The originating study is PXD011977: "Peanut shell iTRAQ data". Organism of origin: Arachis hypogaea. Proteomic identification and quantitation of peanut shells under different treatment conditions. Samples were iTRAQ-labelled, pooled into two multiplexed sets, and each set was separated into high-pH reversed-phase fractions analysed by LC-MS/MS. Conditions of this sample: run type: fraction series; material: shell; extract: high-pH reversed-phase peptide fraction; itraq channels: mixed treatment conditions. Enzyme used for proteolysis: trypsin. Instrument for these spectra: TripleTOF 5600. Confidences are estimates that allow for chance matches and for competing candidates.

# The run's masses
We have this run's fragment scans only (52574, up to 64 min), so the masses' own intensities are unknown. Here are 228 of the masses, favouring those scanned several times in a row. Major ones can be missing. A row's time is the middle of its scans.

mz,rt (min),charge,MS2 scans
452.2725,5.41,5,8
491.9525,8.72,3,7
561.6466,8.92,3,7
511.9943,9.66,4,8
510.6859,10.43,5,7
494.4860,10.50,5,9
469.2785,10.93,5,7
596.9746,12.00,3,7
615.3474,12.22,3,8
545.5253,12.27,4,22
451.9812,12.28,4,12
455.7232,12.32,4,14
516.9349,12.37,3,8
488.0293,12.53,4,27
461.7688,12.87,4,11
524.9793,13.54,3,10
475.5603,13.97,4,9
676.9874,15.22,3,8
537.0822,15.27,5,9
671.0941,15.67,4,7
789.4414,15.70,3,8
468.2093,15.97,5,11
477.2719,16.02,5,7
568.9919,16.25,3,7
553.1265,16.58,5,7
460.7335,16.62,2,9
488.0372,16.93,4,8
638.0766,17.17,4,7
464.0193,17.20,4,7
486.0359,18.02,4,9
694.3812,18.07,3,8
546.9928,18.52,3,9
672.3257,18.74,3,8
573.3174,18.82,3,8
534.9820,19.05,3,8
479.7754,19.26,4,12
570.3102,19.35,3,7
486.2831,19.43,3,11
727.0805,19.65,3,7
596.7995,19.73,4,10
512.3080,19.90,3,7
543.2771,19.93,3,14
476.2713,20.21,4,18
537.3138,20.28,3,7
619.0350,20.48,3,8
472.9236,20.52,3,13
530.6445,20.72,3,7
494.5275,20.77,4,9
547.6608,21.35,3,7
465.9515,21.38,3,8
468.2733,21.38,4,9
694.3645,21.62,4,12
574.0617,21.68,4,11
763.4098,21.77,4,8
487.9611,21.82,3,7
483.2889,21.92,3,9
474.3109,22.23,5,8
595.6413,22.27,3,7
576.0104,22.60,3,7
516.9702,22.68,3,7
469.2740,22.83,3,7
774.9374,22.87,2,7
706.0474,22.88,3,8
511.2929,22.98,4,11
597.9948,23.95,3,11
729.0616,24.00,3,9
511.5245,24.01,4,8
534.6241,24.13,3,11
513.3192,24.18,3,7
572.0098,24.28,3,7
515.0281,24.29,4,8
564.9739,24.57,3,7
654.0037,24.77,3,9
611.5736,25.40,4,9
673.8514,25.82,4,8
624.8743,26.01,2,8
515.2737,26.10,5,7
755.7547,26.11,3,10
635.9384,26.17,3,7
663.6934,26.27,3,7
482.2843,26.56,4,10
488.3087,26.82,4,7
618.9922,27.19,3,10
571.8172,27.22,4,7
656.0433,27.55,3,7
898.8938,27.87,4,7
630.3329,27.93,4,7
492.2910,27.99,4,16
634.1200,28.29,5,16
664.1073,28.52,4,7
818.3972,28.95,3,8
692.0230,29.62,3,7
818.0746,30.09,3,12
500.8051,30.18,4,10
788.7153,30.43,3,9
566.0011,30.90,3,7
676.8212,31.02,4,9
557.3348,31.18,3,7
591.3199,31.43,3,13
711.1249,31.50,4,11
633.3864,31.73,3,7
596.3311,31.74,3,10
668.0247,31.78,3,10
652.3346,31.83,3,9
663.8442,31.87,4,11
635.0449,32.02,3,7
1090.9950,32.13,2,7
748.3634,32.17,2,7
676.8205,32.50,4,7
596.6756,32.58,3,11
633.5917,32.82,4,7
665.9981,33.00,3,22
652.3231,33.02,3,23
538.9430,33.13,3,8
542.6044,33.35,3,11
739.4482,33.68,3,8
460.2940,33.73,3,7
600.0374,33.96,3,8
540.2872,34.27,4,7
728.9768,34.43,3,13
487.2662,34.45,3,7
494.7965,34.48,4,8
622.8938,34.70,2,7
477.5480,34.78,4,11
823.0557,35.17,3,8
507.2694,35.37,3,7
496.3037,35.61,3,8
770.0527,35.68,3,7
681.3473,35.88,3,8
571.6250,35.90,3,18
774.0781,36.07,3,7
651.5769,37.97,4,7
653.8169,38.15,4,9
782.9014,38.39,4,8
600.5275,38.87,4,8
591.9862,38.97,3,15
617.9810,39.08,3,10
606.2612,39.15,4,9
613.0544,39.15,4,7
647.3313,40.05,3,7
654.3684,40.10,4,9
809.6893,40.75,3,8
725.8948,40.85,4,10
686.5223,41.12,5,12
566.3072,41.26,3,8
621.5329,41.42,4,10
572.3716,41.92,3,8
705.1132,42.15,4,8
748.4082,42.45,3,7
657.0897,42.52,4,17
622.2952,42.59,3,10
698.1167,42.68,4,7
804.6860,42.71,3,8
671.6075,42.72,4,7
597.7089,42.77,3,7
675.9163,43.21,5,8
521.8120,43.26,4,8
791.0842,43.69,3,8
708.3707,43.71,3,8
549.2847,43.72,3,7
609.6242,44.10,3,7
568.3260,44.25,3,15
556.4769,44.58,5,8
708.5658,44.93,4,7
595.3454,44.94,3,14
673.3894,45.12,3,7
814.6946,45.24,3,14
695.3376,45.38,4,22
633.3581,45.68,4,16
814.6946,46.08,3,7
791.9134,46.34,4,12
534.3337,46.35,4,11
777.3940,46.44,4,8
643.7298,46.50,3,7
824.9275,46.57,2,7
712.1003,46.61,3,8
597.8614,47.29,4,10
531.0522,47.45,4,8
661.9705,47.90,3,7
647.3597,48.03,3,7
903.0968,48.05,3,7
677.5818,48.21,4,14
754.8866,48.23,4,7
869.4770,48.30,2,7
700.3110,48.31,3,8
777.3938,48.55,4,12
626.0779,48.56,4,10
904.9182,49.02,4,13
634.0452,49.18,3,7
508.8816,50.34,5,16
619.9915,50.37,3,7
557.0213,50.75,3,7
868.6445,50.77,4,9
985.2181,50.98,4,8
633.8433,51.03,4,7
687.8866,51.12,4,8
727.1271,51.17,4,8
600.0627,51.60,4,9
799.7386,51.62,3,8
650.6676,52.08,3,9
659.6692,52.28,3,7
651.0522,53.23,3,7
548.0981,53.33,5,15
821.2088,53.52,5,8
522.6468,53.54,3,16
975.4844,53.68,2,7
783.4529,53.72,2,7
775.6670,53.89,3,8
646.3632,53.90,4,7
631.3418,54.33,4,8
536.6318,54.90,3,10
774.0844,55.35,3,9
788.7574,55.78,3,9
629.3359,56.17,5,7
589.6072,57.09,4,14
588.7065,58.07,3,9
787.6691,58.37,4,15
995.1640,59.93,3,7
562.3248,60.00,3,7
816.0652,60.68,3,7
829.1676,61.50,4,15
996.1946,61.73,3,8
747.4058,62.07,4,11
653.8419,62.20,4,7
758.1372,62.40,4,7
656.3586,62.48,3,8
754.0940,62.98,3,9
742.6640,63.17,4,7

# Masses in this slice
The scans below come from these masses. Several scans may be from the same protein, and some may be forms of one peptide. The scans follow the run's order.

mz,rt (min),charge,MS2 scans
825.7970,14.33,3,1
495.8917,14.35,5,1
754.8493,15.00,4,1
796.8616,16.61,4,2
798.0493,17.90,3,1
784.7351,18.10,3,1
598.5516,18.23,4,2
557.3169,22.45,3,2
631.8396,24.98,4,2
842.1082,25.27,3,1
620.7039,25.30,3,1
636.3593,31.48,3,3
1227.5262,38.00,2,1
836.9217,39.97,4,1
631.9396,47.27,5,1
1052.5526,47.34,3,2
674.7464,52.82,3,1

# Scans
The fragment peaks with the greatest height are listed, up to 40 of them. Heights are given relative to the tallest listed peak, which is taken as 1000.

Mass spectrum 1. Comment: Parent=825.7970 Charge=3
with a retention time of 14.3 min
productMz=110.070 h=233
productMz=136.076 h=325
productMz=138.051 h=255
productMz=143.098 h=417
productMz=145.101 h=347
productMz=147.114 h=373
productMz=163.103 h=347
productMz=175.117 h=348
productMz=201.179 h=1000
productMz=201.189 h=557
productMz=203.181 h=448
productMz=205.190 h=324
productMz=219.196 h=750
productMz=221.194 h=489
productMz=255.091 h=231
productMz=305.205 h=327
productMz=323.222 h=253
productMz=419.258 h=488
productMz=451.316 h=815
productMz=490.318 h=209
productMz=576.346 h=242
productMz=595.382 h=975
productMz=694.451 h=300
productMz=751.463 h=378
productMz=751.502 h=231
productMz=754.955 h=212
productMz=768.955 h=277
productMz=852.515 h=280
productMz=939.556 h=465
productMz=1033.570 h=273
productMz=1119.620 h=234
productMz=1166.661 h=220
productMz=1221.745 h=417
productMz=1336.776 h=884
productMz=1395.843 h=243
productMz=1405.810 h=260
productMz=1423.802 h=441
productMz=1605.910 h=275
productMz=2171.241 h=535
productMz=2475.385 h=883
Match: [+304.2054]-NK[+304.2054]QELDSLSTGVGSK[+304.2054] (99%)
Annotated peaks: y1 (451.316), y3 (595.382), y4 (694.451), y5 (751.463), y6 (852.515), y7 (939.556), b1 (419.258), b3^2 (490.318), b5 (1221.745), b6 (1336.776), b7 (1423.802), b8^2 (768.955), b7-H2O (1405.810), b9-H2O (1605.910)

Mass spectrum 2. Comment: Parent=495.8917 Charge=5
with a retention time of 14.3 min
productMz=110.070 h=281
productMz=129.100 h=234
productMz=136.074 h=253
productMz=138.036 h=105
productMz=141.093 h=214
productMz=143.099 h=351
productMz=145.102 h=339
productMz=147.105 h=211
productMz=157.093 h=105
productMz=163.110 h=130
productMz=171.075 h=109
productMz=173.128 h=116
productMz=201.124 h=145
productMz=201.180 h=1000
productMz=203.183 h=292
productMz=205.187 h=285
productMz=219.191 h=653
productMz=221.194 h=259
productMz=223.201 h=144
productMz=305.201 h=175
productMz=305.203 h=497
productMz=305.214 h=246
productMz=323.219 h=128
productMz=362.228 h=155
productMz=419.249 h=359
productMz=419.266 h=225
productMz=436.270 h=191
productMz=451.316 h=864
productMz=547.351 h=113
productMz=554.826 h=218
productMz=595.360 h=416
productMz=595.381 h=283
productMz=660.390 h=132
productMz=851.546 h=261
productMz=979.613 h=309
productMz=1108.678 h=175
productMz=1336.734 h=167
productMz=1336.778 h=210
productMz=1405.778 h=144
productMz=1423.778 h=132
The same neutral mass as scan 1, at another charge and at about the same time. Shared peaks include that scan's b1, b6, b7, y1 and y3.
Match: [+304.2054]-NK[+304.2054]QELDSLSTGVGSK[+304.2054] (99%)
Annotated peaks: y1 (451.316), y3 (595.381), b1 (419.249), b2 (851.546), b3 (979.613), b4 (1108.678), b4^2 (554.826), b6 (1336.778), b7 (1423.778), b7-H2O (1405.778)

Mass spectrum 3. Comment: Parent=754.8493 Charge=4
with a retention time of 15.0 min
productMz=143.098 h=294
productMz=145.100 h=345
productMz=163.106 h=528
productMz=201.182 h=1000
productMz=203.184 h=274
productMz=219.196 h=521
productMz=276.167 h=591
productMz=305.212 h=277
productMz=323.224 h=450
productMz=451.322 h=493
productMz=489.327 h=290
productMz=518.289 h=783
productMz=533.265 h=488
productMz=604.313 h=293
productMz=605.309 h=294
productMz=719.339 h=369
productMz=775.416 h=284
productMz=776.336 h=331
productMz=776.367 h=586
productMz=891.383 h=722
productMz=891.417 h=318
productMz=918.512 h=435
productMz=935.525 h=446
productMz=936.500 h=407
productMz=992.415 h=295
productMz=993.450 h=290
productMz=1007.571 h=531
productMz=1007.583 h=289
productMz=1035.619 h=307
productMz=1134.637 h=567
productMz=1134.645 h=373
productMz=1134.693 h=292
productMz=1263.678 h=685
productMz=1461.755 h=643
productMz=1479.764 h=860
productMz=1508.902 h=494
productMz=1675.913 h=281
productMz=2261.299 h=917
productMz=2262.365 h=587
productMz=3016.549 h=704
Match: [+304.2054]-RATSESVVESELTTDDTN[+0.9840]GDAAGETR (90%)
Annotated peaks: y2 (276.167), y5 (533.265), y6 (604.313), y7 (719.339), y8 (776.367), y9 (891.383), y10 (992.415), b6 (936.500), b7^2 (518.289), b8 (1134.645), b9 (1263.678), b11 (1479.764), b6-H2O (918.512), b11-H2O (1461.755), b13-H2O (1675.913), tag ion (305.212)

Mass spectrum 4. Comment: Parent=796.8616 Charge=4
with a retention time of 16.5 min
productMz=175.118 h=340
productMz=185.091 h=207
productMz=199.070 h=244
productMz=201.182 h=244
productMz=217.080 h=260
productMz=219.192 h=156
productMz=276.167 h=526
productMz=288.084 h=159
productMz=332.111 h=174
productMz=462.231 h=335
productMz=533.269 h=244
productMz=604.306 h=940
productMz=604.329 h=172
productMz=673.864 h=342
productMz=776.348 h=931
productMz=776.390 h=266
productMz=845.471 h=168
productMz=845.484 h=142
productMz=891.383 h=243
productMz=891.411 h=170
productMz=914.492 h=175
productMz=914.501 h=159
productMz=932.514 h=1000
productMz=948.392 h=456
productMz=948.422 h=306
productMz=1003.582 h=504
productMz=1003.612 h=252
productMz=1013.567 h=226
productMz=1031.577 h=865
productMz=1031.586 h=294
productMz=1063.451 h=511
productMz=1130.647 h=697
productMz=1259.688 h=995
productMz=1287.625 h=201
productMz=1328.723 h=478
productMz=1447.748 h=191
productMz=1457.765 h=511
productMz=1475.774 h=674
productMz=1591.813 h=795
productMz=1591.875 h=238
Match: [+304.2054]-RAPSESVVESELTTDDTN[+0.9840]GN[+0.9840]GDAAGETR (80%) / [+304.2054]-RAPSESVVESELTTDDTNGN[+0.9840]GDAAGETR via the M+1 peak (10%)
A deamidated peptide is hard to tell from a heavier isotope of the unmodified one.
Annotated peaks (first sequence): y1 (175.118), y2 (276.167), y4 (462.231), y5 (533.269), y6 (604.306), y8 (776.348), y9 (891.383), y10 (948.392), b5 (845.484), b6 (932.514), b7 (1031.577), b8 (1130.647), b9 (1259.688), b10^2 (673.864), b11 (1475.774), b6-H2O (914.501), b7-H2O (1013.567), b10-H2O (1328.723), b11-H2O (1457.765), a7 (1003.582), PS internal (185.091), SE-H2O internal (199.070), SE internal (217.080), N[+0.9840]GN[+0.9840] internal (288.084), TDD internal (332.111)

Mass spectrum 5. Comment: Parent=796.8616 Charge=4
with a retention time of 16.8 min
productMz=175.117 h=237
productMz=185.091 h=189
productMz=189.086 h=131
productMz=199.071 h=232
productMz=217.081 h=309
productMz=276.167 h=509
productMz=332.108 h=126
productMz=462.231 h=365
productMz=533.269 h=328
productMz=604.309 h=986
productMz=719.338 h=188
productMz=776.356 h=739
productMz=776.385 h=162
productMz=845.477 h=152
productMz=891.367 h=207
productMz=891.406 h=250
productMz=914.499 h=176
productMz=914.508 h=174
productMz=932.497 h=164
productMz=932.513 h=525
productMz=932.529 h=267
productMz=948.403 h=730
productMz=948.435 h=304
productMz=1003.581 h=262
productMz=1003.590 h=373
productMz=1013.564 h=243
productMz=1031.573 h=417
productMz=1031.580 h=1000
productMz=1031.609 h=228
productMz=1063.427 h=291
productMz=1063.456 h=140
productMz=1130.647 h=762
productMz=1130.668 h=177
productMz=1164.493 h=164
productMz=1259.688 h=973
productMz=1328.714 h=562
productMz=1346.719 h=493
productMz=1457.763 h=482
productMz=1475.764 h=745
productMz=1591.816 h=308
Match: [+304.2054]-RAPSESVVESELTTDDTN[+0.9840]GN[+0.9840]GDAAGETR (98%)
Annotated peaks: y1 (175.117), y2 (276.167), y4 (462.231), y5 (533.269), y6 (604.309), y7 (719.338), y8 (776.356), y10 (948.403), y11 (1063.427), b5 (845.477), b6 (932.513), b7 (1031.580), b8 (1130.647), b9 (1259.688), b10 (1346.719), b11 (1475.764), b6-H2O (914.499), b7-H2O (1013.564), b10-H2O (1328.714), b11-H2O (1457.763), a7 (1003.581), PS internal (185.091), SE-CO internal (189.086), SE-H2O internal (199.071), SE internal (217.081), TDD internal (332.108)

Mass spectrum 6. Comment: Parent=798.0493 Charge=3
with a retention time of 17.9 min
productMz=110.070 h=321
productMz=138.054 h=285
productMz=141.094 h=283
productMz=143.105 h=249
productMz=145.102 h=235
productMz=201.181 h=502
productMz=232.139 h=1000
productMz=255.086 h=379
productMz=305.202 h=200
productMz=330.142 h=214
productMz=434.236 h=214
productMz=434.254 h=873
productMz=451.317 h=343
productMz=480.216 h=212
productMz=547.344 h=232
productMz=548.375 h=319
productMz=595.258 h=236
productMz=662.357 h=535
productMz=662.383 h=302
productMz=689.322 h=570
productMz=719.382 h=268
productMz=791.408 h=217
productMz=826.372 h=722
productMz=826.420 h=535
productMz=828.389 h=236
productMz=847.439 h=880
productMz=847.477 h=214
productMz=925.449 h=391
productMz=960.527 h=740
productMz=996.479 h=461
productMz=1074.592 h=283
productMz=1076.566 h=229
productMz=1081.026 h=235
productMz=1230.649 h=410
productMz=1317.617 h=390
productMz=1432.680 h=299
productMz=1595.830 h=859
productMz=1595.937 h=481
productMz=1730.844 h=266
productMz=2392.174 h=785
Match: [+304.2054]-EIN[+0.9840]GAGIN[+0.9840]SSFAVHQDVDGR (60%) / [+304.2054]-EIN[+0.9840]GAGINSSFAVHQDVDGR via the M+1 peak (40%)
A deamidated peptide is hard to tell from a heavier isotope of the unmodified one.
Annotated peaks (first sequence): y2 (232.139), y6 (689.322), y7 (826.372), y8 (925.449), y9 (996.479), y12 (1317.617), b1 (434.254), b2 (547.344), b3 (662.357), b4 (719.382), b6 (847.439), b7 (960.527), b18^2 (1081.026), y3-NH3 (330.142), y16-H2O^2 (828.389), precursor (2392.174), VHQD internal (480.216), Imm-H (110.070)

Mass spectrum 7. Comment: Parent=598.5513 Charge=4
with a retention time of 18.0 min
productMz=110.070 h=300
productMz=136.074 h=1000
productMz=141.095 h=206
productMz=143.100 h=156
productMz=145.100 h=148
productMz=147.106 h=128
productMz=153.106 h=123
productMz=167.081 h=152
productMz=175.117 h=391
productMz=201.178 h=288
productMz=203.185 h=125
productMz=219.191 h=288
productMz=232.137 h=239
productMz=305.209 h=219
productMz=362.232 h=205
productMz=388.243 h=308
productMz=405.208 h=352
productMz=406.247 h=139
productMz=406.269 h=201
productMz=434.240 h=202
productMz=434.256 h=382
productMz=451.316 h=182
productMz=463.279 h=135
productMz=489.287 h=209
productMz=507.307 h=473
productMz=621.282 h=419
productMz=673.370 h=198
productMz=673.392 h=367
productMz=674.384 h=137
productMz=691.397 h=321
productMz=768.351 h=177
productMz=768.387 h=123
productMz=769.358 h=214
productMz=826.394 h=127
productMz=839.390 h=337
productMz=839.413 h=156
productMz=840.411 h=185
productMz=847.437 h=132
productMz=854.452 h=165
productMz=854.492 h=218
Match: [+304.2054]-EIN[+0.9840]GAGINSSFAVHQDVDGR (35%) / none of these (65%)
Annotated peaks: y1 (175.117), y2 (232.137), b1 (434.256), b6 (847.437), Imm-H (110.070), tag ion (305.209)

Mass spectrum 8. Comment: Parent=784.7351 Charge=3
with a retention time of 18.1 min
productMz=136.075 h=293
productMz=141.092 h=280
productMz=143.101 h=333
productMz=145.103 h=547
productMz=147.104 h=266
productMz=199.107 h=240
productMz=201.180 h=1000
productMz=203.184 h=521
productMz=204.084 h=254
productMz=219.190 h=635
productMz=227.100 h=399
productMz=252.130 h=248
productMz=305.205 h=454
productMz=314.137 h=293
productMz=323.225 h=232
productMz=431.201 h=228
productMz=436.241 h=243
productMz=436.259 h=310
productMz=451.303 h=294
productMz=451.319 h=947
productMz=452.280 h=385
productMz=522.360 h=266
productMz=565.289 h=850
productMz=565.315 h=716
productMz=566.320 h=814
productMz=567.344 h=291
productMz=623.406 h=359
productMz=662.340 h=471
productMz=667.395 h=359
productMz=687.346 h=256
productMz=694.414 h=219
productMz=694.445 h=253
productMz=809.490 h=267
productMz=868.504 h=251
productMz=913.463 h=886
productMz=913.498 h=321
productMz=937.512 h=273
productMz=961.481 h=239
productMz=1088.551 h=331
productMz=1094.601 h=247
Match: [+304.2054]-MEPPPGPATSFGANATAK[+304.2054] (90%)
Annotated peaks: y1 (451.319), y2 (522.360), y3 (623.406), y4 (694.445), b1 (436.259), b2 (565.289), b3 (662.340), b6 (913.463)

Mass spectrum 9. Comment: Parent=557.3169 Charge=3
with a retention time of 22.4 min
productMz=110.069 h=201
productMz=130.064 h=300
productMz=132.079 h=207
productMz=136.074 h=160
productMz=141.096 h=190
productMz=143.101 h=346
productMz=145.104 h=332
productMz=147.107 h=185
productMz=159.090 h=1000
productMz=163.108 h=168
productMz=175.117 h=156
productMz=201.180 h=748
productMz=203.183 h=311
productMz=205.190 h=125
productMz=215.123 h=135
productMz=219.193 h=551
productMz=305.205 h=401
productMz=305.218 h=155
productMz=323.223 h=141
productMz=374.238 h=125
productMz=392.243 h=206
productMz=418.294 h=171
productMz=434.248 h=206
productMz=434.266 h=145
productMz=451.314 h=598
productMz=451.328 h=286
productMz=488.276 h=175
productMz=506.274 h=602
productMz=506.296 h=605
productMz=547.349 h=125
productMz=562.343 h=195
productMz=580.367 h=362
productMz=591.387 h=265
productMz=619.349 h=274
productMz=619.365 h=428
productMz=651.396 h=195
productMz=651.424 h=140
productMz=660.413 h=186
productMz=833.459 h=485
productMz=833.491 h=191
Match: [+304.2054]-SNIVDWAEK[+304.2054] (99%)
Annotated peaks: y1 (451.314), y2 (580.367), y3 (651.396), b1 (392.243), b2 (506.296), b3 (619.365), b5 (833.459), y2-H2O (562.343), b2-H2O (488.276), a3 (591.387), Imm-W (159.090)

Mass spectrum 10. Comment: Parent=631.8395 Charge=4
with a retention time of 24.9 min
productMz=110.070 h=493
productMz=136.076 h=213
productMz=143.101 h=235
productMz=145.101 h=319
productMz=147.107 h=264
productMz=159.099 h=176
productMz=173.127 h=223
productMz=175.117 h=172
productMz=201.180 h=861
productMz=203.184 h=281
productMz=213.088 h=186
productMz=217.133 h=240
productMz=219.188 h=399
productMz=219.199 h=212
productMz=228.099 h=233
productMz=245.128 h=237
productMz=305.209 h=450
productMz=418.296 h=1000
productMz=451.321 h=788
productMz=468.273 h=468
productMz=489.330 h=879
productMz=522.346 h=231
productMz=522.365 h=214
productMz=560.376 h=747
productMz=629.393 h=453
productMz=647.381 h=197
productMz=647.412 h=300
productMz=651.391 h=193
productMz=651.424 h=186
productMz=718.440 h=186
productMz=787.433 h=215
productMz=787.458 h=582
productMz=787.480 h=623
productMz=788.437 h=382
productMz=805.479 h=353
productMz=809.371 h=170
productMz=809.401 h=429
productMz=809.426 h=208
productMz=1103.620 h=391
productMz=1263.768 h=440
Match: [+304.2054]-LAASASIETSADPFAHEAK[+304.2054] (99%)
Annotated peaks: y1 (451.321), y2 (522.365), y3 (651.391), y7 (1103.620), b1 (418.296), b2 (489.330), b3 (560.376), b4 (647.412), b5 (718.440), b6 (805.479), b4-H2O (629.393), b6-H2O (787.458), DP internal (213.088), PF-CO internal (217.133), PF internal (245.128), Imm-H (110.070)

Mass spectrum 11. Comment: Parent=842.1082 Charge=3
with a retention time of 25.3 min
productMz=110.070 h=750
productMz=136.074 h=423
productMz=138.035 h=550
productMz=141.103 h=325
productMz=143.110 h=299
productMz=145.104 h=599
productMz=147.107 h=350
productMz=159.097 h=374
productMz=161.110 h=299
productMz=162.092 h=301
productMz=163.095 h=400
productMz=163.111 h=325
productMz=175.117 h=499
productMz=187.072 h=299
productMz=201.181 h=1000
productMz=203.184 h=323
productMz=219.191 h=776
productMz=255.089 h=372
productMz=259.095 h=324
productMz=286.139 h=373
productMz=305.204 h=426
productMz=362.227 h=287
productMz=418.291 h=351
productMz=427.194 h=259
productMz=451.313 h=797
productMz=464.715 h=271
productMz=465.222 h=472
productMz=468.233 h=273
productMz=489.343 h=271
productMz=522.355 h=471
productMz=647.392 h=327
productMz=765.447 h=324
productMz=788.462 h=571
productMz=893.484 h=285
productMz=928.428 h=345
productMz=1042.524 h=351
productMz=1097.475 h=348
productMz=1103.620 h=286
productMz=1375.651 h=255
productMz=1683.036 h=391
Same neutral mass as scan 10, at another charge and at about the same time. Recurring here: scan 10's b1, y1, y2 and y7.
Match: [+304.2054]-LAASASIETSADPFAHEAK[+304.2054] (90%)
Annotated peaks: y1 (451.313), y2 (522.355), y4 (788.462), y7 (1103.620), b1 (418.291), b2 (489.343), b4 (647.392), Imm-H (110.070)

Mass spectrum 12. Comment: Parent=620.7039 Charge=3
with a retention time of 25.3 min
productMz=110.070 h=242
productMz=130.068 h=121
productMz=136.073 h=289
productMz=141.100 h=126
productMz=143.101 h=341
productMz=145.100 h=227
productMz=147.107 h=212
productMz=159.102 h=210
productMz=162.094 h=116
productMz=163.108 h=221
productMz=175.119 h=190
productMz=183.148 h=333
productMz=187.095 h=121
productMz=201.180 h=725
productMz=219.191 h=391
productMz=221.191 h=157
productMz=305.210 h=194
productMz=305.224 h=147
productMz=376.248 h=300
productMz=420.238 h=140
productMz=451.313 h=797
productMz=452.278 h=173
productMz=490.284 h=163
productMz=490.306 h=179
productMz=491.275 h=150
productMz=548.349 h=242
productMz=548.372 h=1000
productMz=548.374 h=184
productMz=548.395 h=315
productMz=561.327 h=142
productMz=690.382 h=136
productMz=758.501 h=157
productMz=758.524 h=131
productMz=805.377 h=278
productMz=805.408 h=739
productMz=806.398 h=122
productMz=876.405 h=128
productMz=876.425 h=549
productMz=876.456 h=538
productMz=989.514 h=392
Match: [+304.2054]-ANAEDALLPIPK[+304.2054] (99%)
Annotated peaks: y1 (451.313), y2 (548.372), y4 (758.501), b1 (376.248), b2 (490.284), b3 (561.327), b4 (690.382), b5 (805.408), b6 (876.425), b7 (989.514), tag ion (305.210)

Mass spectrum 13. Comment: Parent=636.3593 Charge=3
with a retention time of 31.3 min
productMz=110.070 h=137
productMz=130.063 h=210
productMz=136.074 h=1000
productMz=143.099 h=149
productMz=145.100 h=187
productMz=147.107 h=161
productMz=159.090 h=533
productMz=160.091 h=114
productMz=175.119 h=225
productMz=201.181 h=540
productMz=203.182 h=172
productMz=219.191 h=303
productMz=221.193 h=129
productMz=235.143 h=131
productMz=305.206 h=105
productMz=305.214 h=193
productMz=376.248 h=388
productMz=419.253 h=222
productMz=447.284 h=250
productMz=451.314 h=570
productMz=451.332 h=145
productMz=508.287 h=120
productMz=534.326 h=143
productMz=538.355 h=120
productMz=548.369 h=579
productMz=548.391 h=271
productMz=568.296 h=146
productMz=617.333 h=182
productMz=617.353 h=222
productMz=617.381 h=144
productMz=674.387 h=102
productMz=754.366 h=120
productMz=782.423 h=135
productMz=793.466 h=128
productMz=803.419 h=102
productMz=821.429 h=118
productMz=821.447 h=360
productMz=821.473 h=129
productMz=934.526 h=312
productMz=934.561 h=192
Match: [+304.2054]-AASTWLYVYPK[+304.2054] (99%)
Annotated peaks: y1 (451.314), y2 (548.369), b1 (376.248), b2 (447.284), b5 (821.447), b6 (934.526), y4-NH3 (793.466), b4-H2O (617.353), Imm-Y (136.074), Imm-W (159.090), tag ion (305.214)

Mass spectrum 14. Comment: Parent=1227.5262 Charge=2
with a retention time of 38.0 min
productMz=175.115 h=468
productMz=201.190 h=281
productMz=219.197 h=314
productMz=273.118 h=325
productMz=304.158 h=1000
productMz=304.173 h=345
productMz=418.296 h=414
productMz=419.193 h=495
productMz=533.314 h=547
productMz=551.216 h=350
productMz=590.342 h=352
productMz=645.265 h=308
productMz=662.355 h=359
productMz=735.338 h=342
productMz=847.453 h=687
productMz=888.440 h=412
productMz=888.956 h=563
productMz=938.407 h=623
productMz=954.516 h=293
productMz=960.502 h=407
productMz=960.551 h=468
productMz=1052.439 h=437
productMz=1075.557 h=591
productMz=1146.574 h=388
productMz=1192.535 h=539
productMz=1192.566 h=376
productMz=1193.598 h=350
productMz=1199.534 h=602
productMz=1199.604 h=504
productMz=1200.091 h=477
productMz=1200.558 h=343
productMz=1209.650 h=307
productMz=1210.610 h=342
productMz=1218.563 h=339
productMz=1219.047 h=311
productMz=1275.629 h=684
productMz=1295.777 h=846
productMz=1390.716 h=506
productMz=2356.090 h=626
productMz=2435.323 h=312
Match: [+304.2054]-GVEQELDAEDEAEALSGQME (90%)
Annotated peaks: y5 (551.216), y7 (735.338), b3 (590.342), b5 (847.453), b7 (1075.557), b8 (1146.574), b9 (1275.629), precursor-H2O^2 (1218.563), precursor-NH3^2 (1219.047), SGQ internal (273.118)

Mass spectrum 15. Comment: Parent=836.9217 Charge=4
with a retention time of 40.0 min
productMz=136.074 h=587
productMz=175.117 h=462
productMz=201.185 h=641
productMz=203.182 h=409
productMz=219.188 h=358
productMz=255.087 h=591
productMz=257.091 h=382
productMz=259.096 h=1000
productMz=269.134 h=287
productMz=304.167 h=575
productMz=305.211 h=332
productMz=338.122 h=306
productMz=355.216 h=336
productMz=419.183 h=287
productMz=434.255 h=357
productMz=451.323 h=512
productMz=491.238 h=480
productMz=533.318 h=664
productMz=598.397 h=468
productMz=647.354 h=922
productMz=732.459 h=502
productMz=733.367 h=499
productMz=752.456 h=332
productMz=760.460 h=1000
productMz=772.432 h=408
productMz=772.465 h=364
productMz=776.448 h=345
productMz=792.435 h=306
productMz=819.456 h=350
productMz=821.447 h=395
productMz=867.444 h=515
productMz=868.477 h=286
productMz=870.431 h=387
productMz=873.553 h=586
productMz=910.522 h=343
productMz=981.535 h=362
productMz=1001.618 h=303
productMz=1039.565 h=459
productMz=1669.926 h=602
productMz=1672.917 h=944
Match: [+304.2054]-EVNLIQGN[+0.9840]GEAGSIEQVN[+0.9840]FSEAGPFK[+304.2054] (30%) / [+304.2054]-EVNLIQ[+0.9840]GN[+0.9840]GEAGSIEQVNFSEAGPFK[+304.2054] (20%) / [+304.2054]-EVNLIQGN[+0.9840]GEAGSIEQ[+0.9840]VNFSEAGPFK[+304.2054] (15%) / [+304.2054]-EVNLIQGNGEAGSIEQVN[+0.9840]FSEAGPFK[+304.2054] via the M+1 peak (10%) / none of these (25%)
Annotated peaks (first sequence): y1 (451.323), y2 (598.397), y4 (752.456), y7 (1039.565), b1 (434.255), b2 (533.318), b3 (647.354), b4 (760.460), tag ion (305.211)

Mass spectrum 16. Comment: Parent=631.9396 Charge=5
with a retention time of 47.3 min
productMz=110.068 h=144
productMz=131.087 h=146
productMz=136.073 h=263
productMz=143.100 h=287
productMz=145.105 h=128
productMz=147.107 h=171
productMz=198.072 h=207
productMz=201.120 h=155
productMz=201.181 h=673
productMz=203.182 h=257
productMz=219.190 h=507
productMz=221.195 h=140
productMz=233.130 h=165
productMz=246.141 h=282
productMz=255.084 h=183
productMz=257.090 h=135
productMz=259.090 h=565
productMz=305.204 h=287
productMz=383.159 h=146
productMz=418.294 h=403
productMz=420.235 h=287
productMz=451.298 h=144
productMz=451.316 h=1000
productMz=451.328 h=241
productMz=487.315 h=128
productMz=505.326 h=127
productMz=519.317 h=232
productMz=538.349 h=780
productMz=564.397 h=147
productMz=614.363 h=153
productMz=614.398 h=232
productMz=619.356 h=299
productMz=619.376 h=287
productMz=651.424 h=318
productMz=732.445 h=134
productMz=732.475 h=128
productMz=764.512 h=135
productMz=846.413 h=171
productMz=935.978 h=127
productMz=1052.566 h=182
Match: [+304.2054]-LSGGINQQGIDHYNSLFNELLSK[+304.2054] (90%)
Annotated peaks: y1 (451.316), y2 (538.349), y3 (651.424), y4 (764.512), b1 (418.294), b2 (505.326), b4 (619.376), b5 (732.445), b2-H2O (487.315), b15-H2O^2 (935.978), precursor^3 (1052.566), Imm-H (110.068), Imm-Y (136.073)

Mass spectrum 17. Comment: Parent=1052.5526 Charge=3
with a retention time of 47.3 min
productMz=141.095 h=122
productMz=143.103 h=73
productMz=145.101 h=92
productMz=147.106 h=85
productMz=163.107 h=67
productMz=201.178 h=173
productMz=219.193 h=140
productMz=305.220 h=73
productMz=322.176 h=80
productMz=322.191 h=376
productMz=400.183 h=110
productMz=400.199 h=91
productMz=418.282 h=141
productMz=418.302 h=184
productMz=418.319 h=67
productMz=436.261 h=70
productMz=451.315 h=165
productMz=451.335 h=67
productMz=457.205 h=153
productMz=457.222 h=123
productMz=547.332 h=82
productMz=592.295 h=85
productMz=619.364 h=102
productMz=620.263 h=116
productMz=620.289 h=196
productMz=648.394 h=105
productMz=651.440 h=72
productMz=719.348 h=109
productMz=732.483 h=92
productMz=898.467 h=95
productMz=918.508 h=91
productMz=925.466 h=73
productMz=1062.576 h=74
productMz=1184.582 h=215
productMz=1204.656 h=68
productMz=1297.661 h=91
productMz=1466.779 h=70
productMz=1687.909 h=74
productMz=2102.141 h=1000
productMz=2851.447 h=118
The same neutral mass as scan 16, at another charge and at about the same time. Shared peaks include that scan's b1, b4, y1 and y3.
Match: [+304.2054]-LSGGINQQGIDHYNSLFNELLSK[+304.2054] (60%) / none of these (40%)
Annotated peaks: y1 (451.315), y3 (651.440), y20^2 (1297.661), b1 (418.302), b4 (619.364)

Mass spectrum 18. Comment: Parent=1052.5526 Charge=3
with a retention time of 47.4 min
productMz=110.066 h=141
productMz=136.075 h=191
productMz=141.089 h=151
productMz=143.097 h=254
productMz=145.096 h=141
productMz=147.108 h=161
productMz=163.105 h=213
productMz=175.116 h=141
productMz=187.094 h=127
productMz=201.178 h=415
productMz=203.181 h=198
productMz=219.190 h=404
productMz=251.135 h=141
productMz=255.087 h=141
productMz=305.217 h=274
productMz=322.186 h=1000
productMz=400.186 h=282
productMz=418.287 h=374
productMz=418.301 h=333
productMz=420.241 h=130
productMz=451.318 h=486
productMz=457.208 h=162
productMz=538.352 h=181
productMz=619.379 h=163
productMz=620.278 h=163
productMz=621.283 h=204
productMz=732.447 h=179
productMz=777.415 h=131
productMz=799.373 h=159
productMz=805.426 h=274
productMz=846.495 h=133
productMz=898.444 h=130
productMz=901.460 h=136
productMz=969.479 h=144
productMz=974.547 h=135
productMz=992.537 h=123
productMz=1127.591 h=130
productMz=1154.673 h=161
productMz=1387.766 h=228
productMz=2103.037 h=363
Same neutral mass as scan 16, at another charge and at about the same time. Shared peaks include scan 16's b1, b4, b5, y1 and y2.
Match: [+304.2054]-LSGGINQQGIDHYNSLFNELLSK[+304.2054] (90%)
Annotated peaks: y1 (451.318), y2 (538.352), y7 (1154.673), b1 (418.301), b4 (619.379), b5 (732.447), b6 (846.495), b7 (974.547), b11 (1387.766), b14^2 (901.460), Imm-Y (136.075)

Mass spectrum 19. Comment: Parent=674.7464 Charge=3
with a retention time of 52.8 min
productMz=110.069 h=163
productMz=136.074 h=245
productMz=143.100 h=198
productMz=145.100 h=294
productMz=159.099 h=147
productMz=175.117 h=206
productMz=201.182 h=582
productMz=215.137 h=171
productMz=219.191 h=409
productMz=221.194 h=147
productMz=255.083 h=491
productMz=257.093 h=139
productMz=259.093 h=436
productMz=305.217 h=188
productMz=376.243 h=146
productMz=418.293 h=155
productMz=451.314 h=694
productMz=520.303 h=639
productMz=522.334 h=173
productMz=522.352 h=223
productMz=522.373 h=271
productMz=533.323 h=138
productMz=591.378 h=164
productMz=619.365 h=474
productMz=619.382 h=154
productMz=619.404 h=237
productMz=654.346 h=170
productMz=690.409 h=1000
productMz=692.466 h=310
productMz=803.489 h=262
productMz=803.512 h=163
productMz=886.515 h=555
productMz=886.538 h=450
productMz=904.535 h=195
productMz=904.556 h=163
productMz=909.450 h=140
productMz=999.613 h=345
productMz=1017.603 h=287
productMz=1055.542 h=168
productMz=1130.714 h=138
Match: [+304.2054]-TNVALTLLEAGLAK[+304.2054] (99%)
Annotated peaks: y1 (451.314), y2 (522.352), y4 (692.466), b2 (520.303), b3 (619.365), b4 (690.409), b5 (803.489), b6 (904.535), b7 (1017.603), b8 (1130.714), b6-H2O (886.538), b7-H2O (999.613), a3 (591.378), LT internal (215.137)

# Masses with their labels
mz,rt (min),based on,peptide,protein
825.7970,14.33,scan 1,[+304.2054]-NK[+304.2054]QELDSLSTGVGSK[+304.2054],C3H1-type domain-containing protein (A0A444YH75)
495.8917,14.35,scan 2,[+304.2054]-NK[+304.2054]QELDSLSTGVGSK[+304.2054],C3H1-type domain-containing protein (A0A444YH75)
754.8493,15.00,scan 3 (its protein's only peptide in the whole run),[+304.2054]-RATSESVVESELTTDDTN[+0.9840]GDAAGETR,Ribonuclease (A0A444XWM2) (rests on one peptide)
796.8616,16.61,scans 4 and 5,[+304.2054]-RAPSESVVESELTTDDTN[+0.9840]GN[+0.9840]GDAAGETR,Ribonuclease (A0A445C1J4)
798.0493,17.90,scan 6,[+304.2054]-EIN[+0.9840]GAGIN[+0.9840]SSFAVHQDVDGR (uncertain),"Ketol-acid reductoisomerase, chloroplastic (A0A445A4W1)"
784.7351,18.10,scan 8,[+304.2054]-MEPPPGPATSFGANATAK[+304.2054],C3H1-type domain-containing protein (A0A444YH75)
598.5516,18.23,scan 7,[+304.2054]-EIN[+0.9840]GAGINSSFAVHQDVDGR (only a guess),"Ketol-acid reductoisomerase, chloroplastic (A0A445A4W1), if the peptide is right"
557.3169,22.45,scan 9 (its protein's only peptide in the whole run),[+304.2054]-SNIVDWAEK[+304.2054],SEC1 family transport protein SLY1 (A0A444ZT86) (rests on one peptide)
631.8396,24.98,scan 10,[+304.2054]-LAASASIETSADPFAHEAK[+304.2054],Ribonuclease (A0A445C1J4)
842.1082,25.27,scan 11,[+304.2054]-LAASASIETSADPFAHEAK[+304.2054],Ribonuclease (A0A445C1J4)
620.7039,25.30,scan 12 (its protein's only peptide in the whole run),[+304.2054]-ANAEDALLPIPK[+304.2054],Small-subunit processome Utp12 domain-containing protein (A0A445AWR4) (rests on one peptide)
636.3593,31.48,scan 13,[+304.2054]-AASTWLYVYPK[+304.2054],Beta-glucosidase (A0A444X9J0)
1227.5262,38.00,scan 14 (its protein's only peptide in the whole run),[+304.2054]-GVEQELDAEDEAEALSGQME,NifU-like protein 4 (A0A444XU50) (rests on one peptide)
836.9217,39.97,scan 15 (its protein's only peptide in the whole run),[+304.2054]-EVNLIQGN[+0.9840]GEAGSIEQVN[+0.9840]FSEAGPFK[+304.2054] (only a guess),"Bet v I/Major latex protein domain-containing protein (A0A445ELV4), if the peptide is right (rests on one peptide)"
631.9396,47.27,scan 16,[+304.2054]-LSGGINQQGIDHYNSLFNELLSK[+304.2054],Beta-glucosidase (A0A444X9J0)
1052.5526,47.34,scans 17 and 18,[+304.2054]-LSGGINQQGIDHYNSLFNELLSK[+304.2054],Beta-glucosidase (A0A444X9J0)
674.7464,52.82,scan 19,[+304.2054]-TNVALTLLEAGLAK[+304.2054],Ribonuclease (A0A445C1J4)

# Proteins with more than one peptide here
- Scans 1, 2 and 8: 2 peptides of C3H1-type domain-containing protein (Ahy_B06g080149, A0A444YH75). These scans cover residues 22-36 and 157-174 of its 295 residues.
- Scans 4, 5, 10, 11 and 19: 3 peptides of Ribonuclease (Ahy_A08g041069, A0A445C1J4). These scans cover residues 227-254, 263-281 and 670-683 of its 992 residues.
- Scans 13, 16 and 18: 2 peptides of Beta-glucosidase (Ahy_B10g105922, A0A444X9J0). These scans cover residues 576-598 and 833-843 of its 960 residues. Scan 17 may belong here too.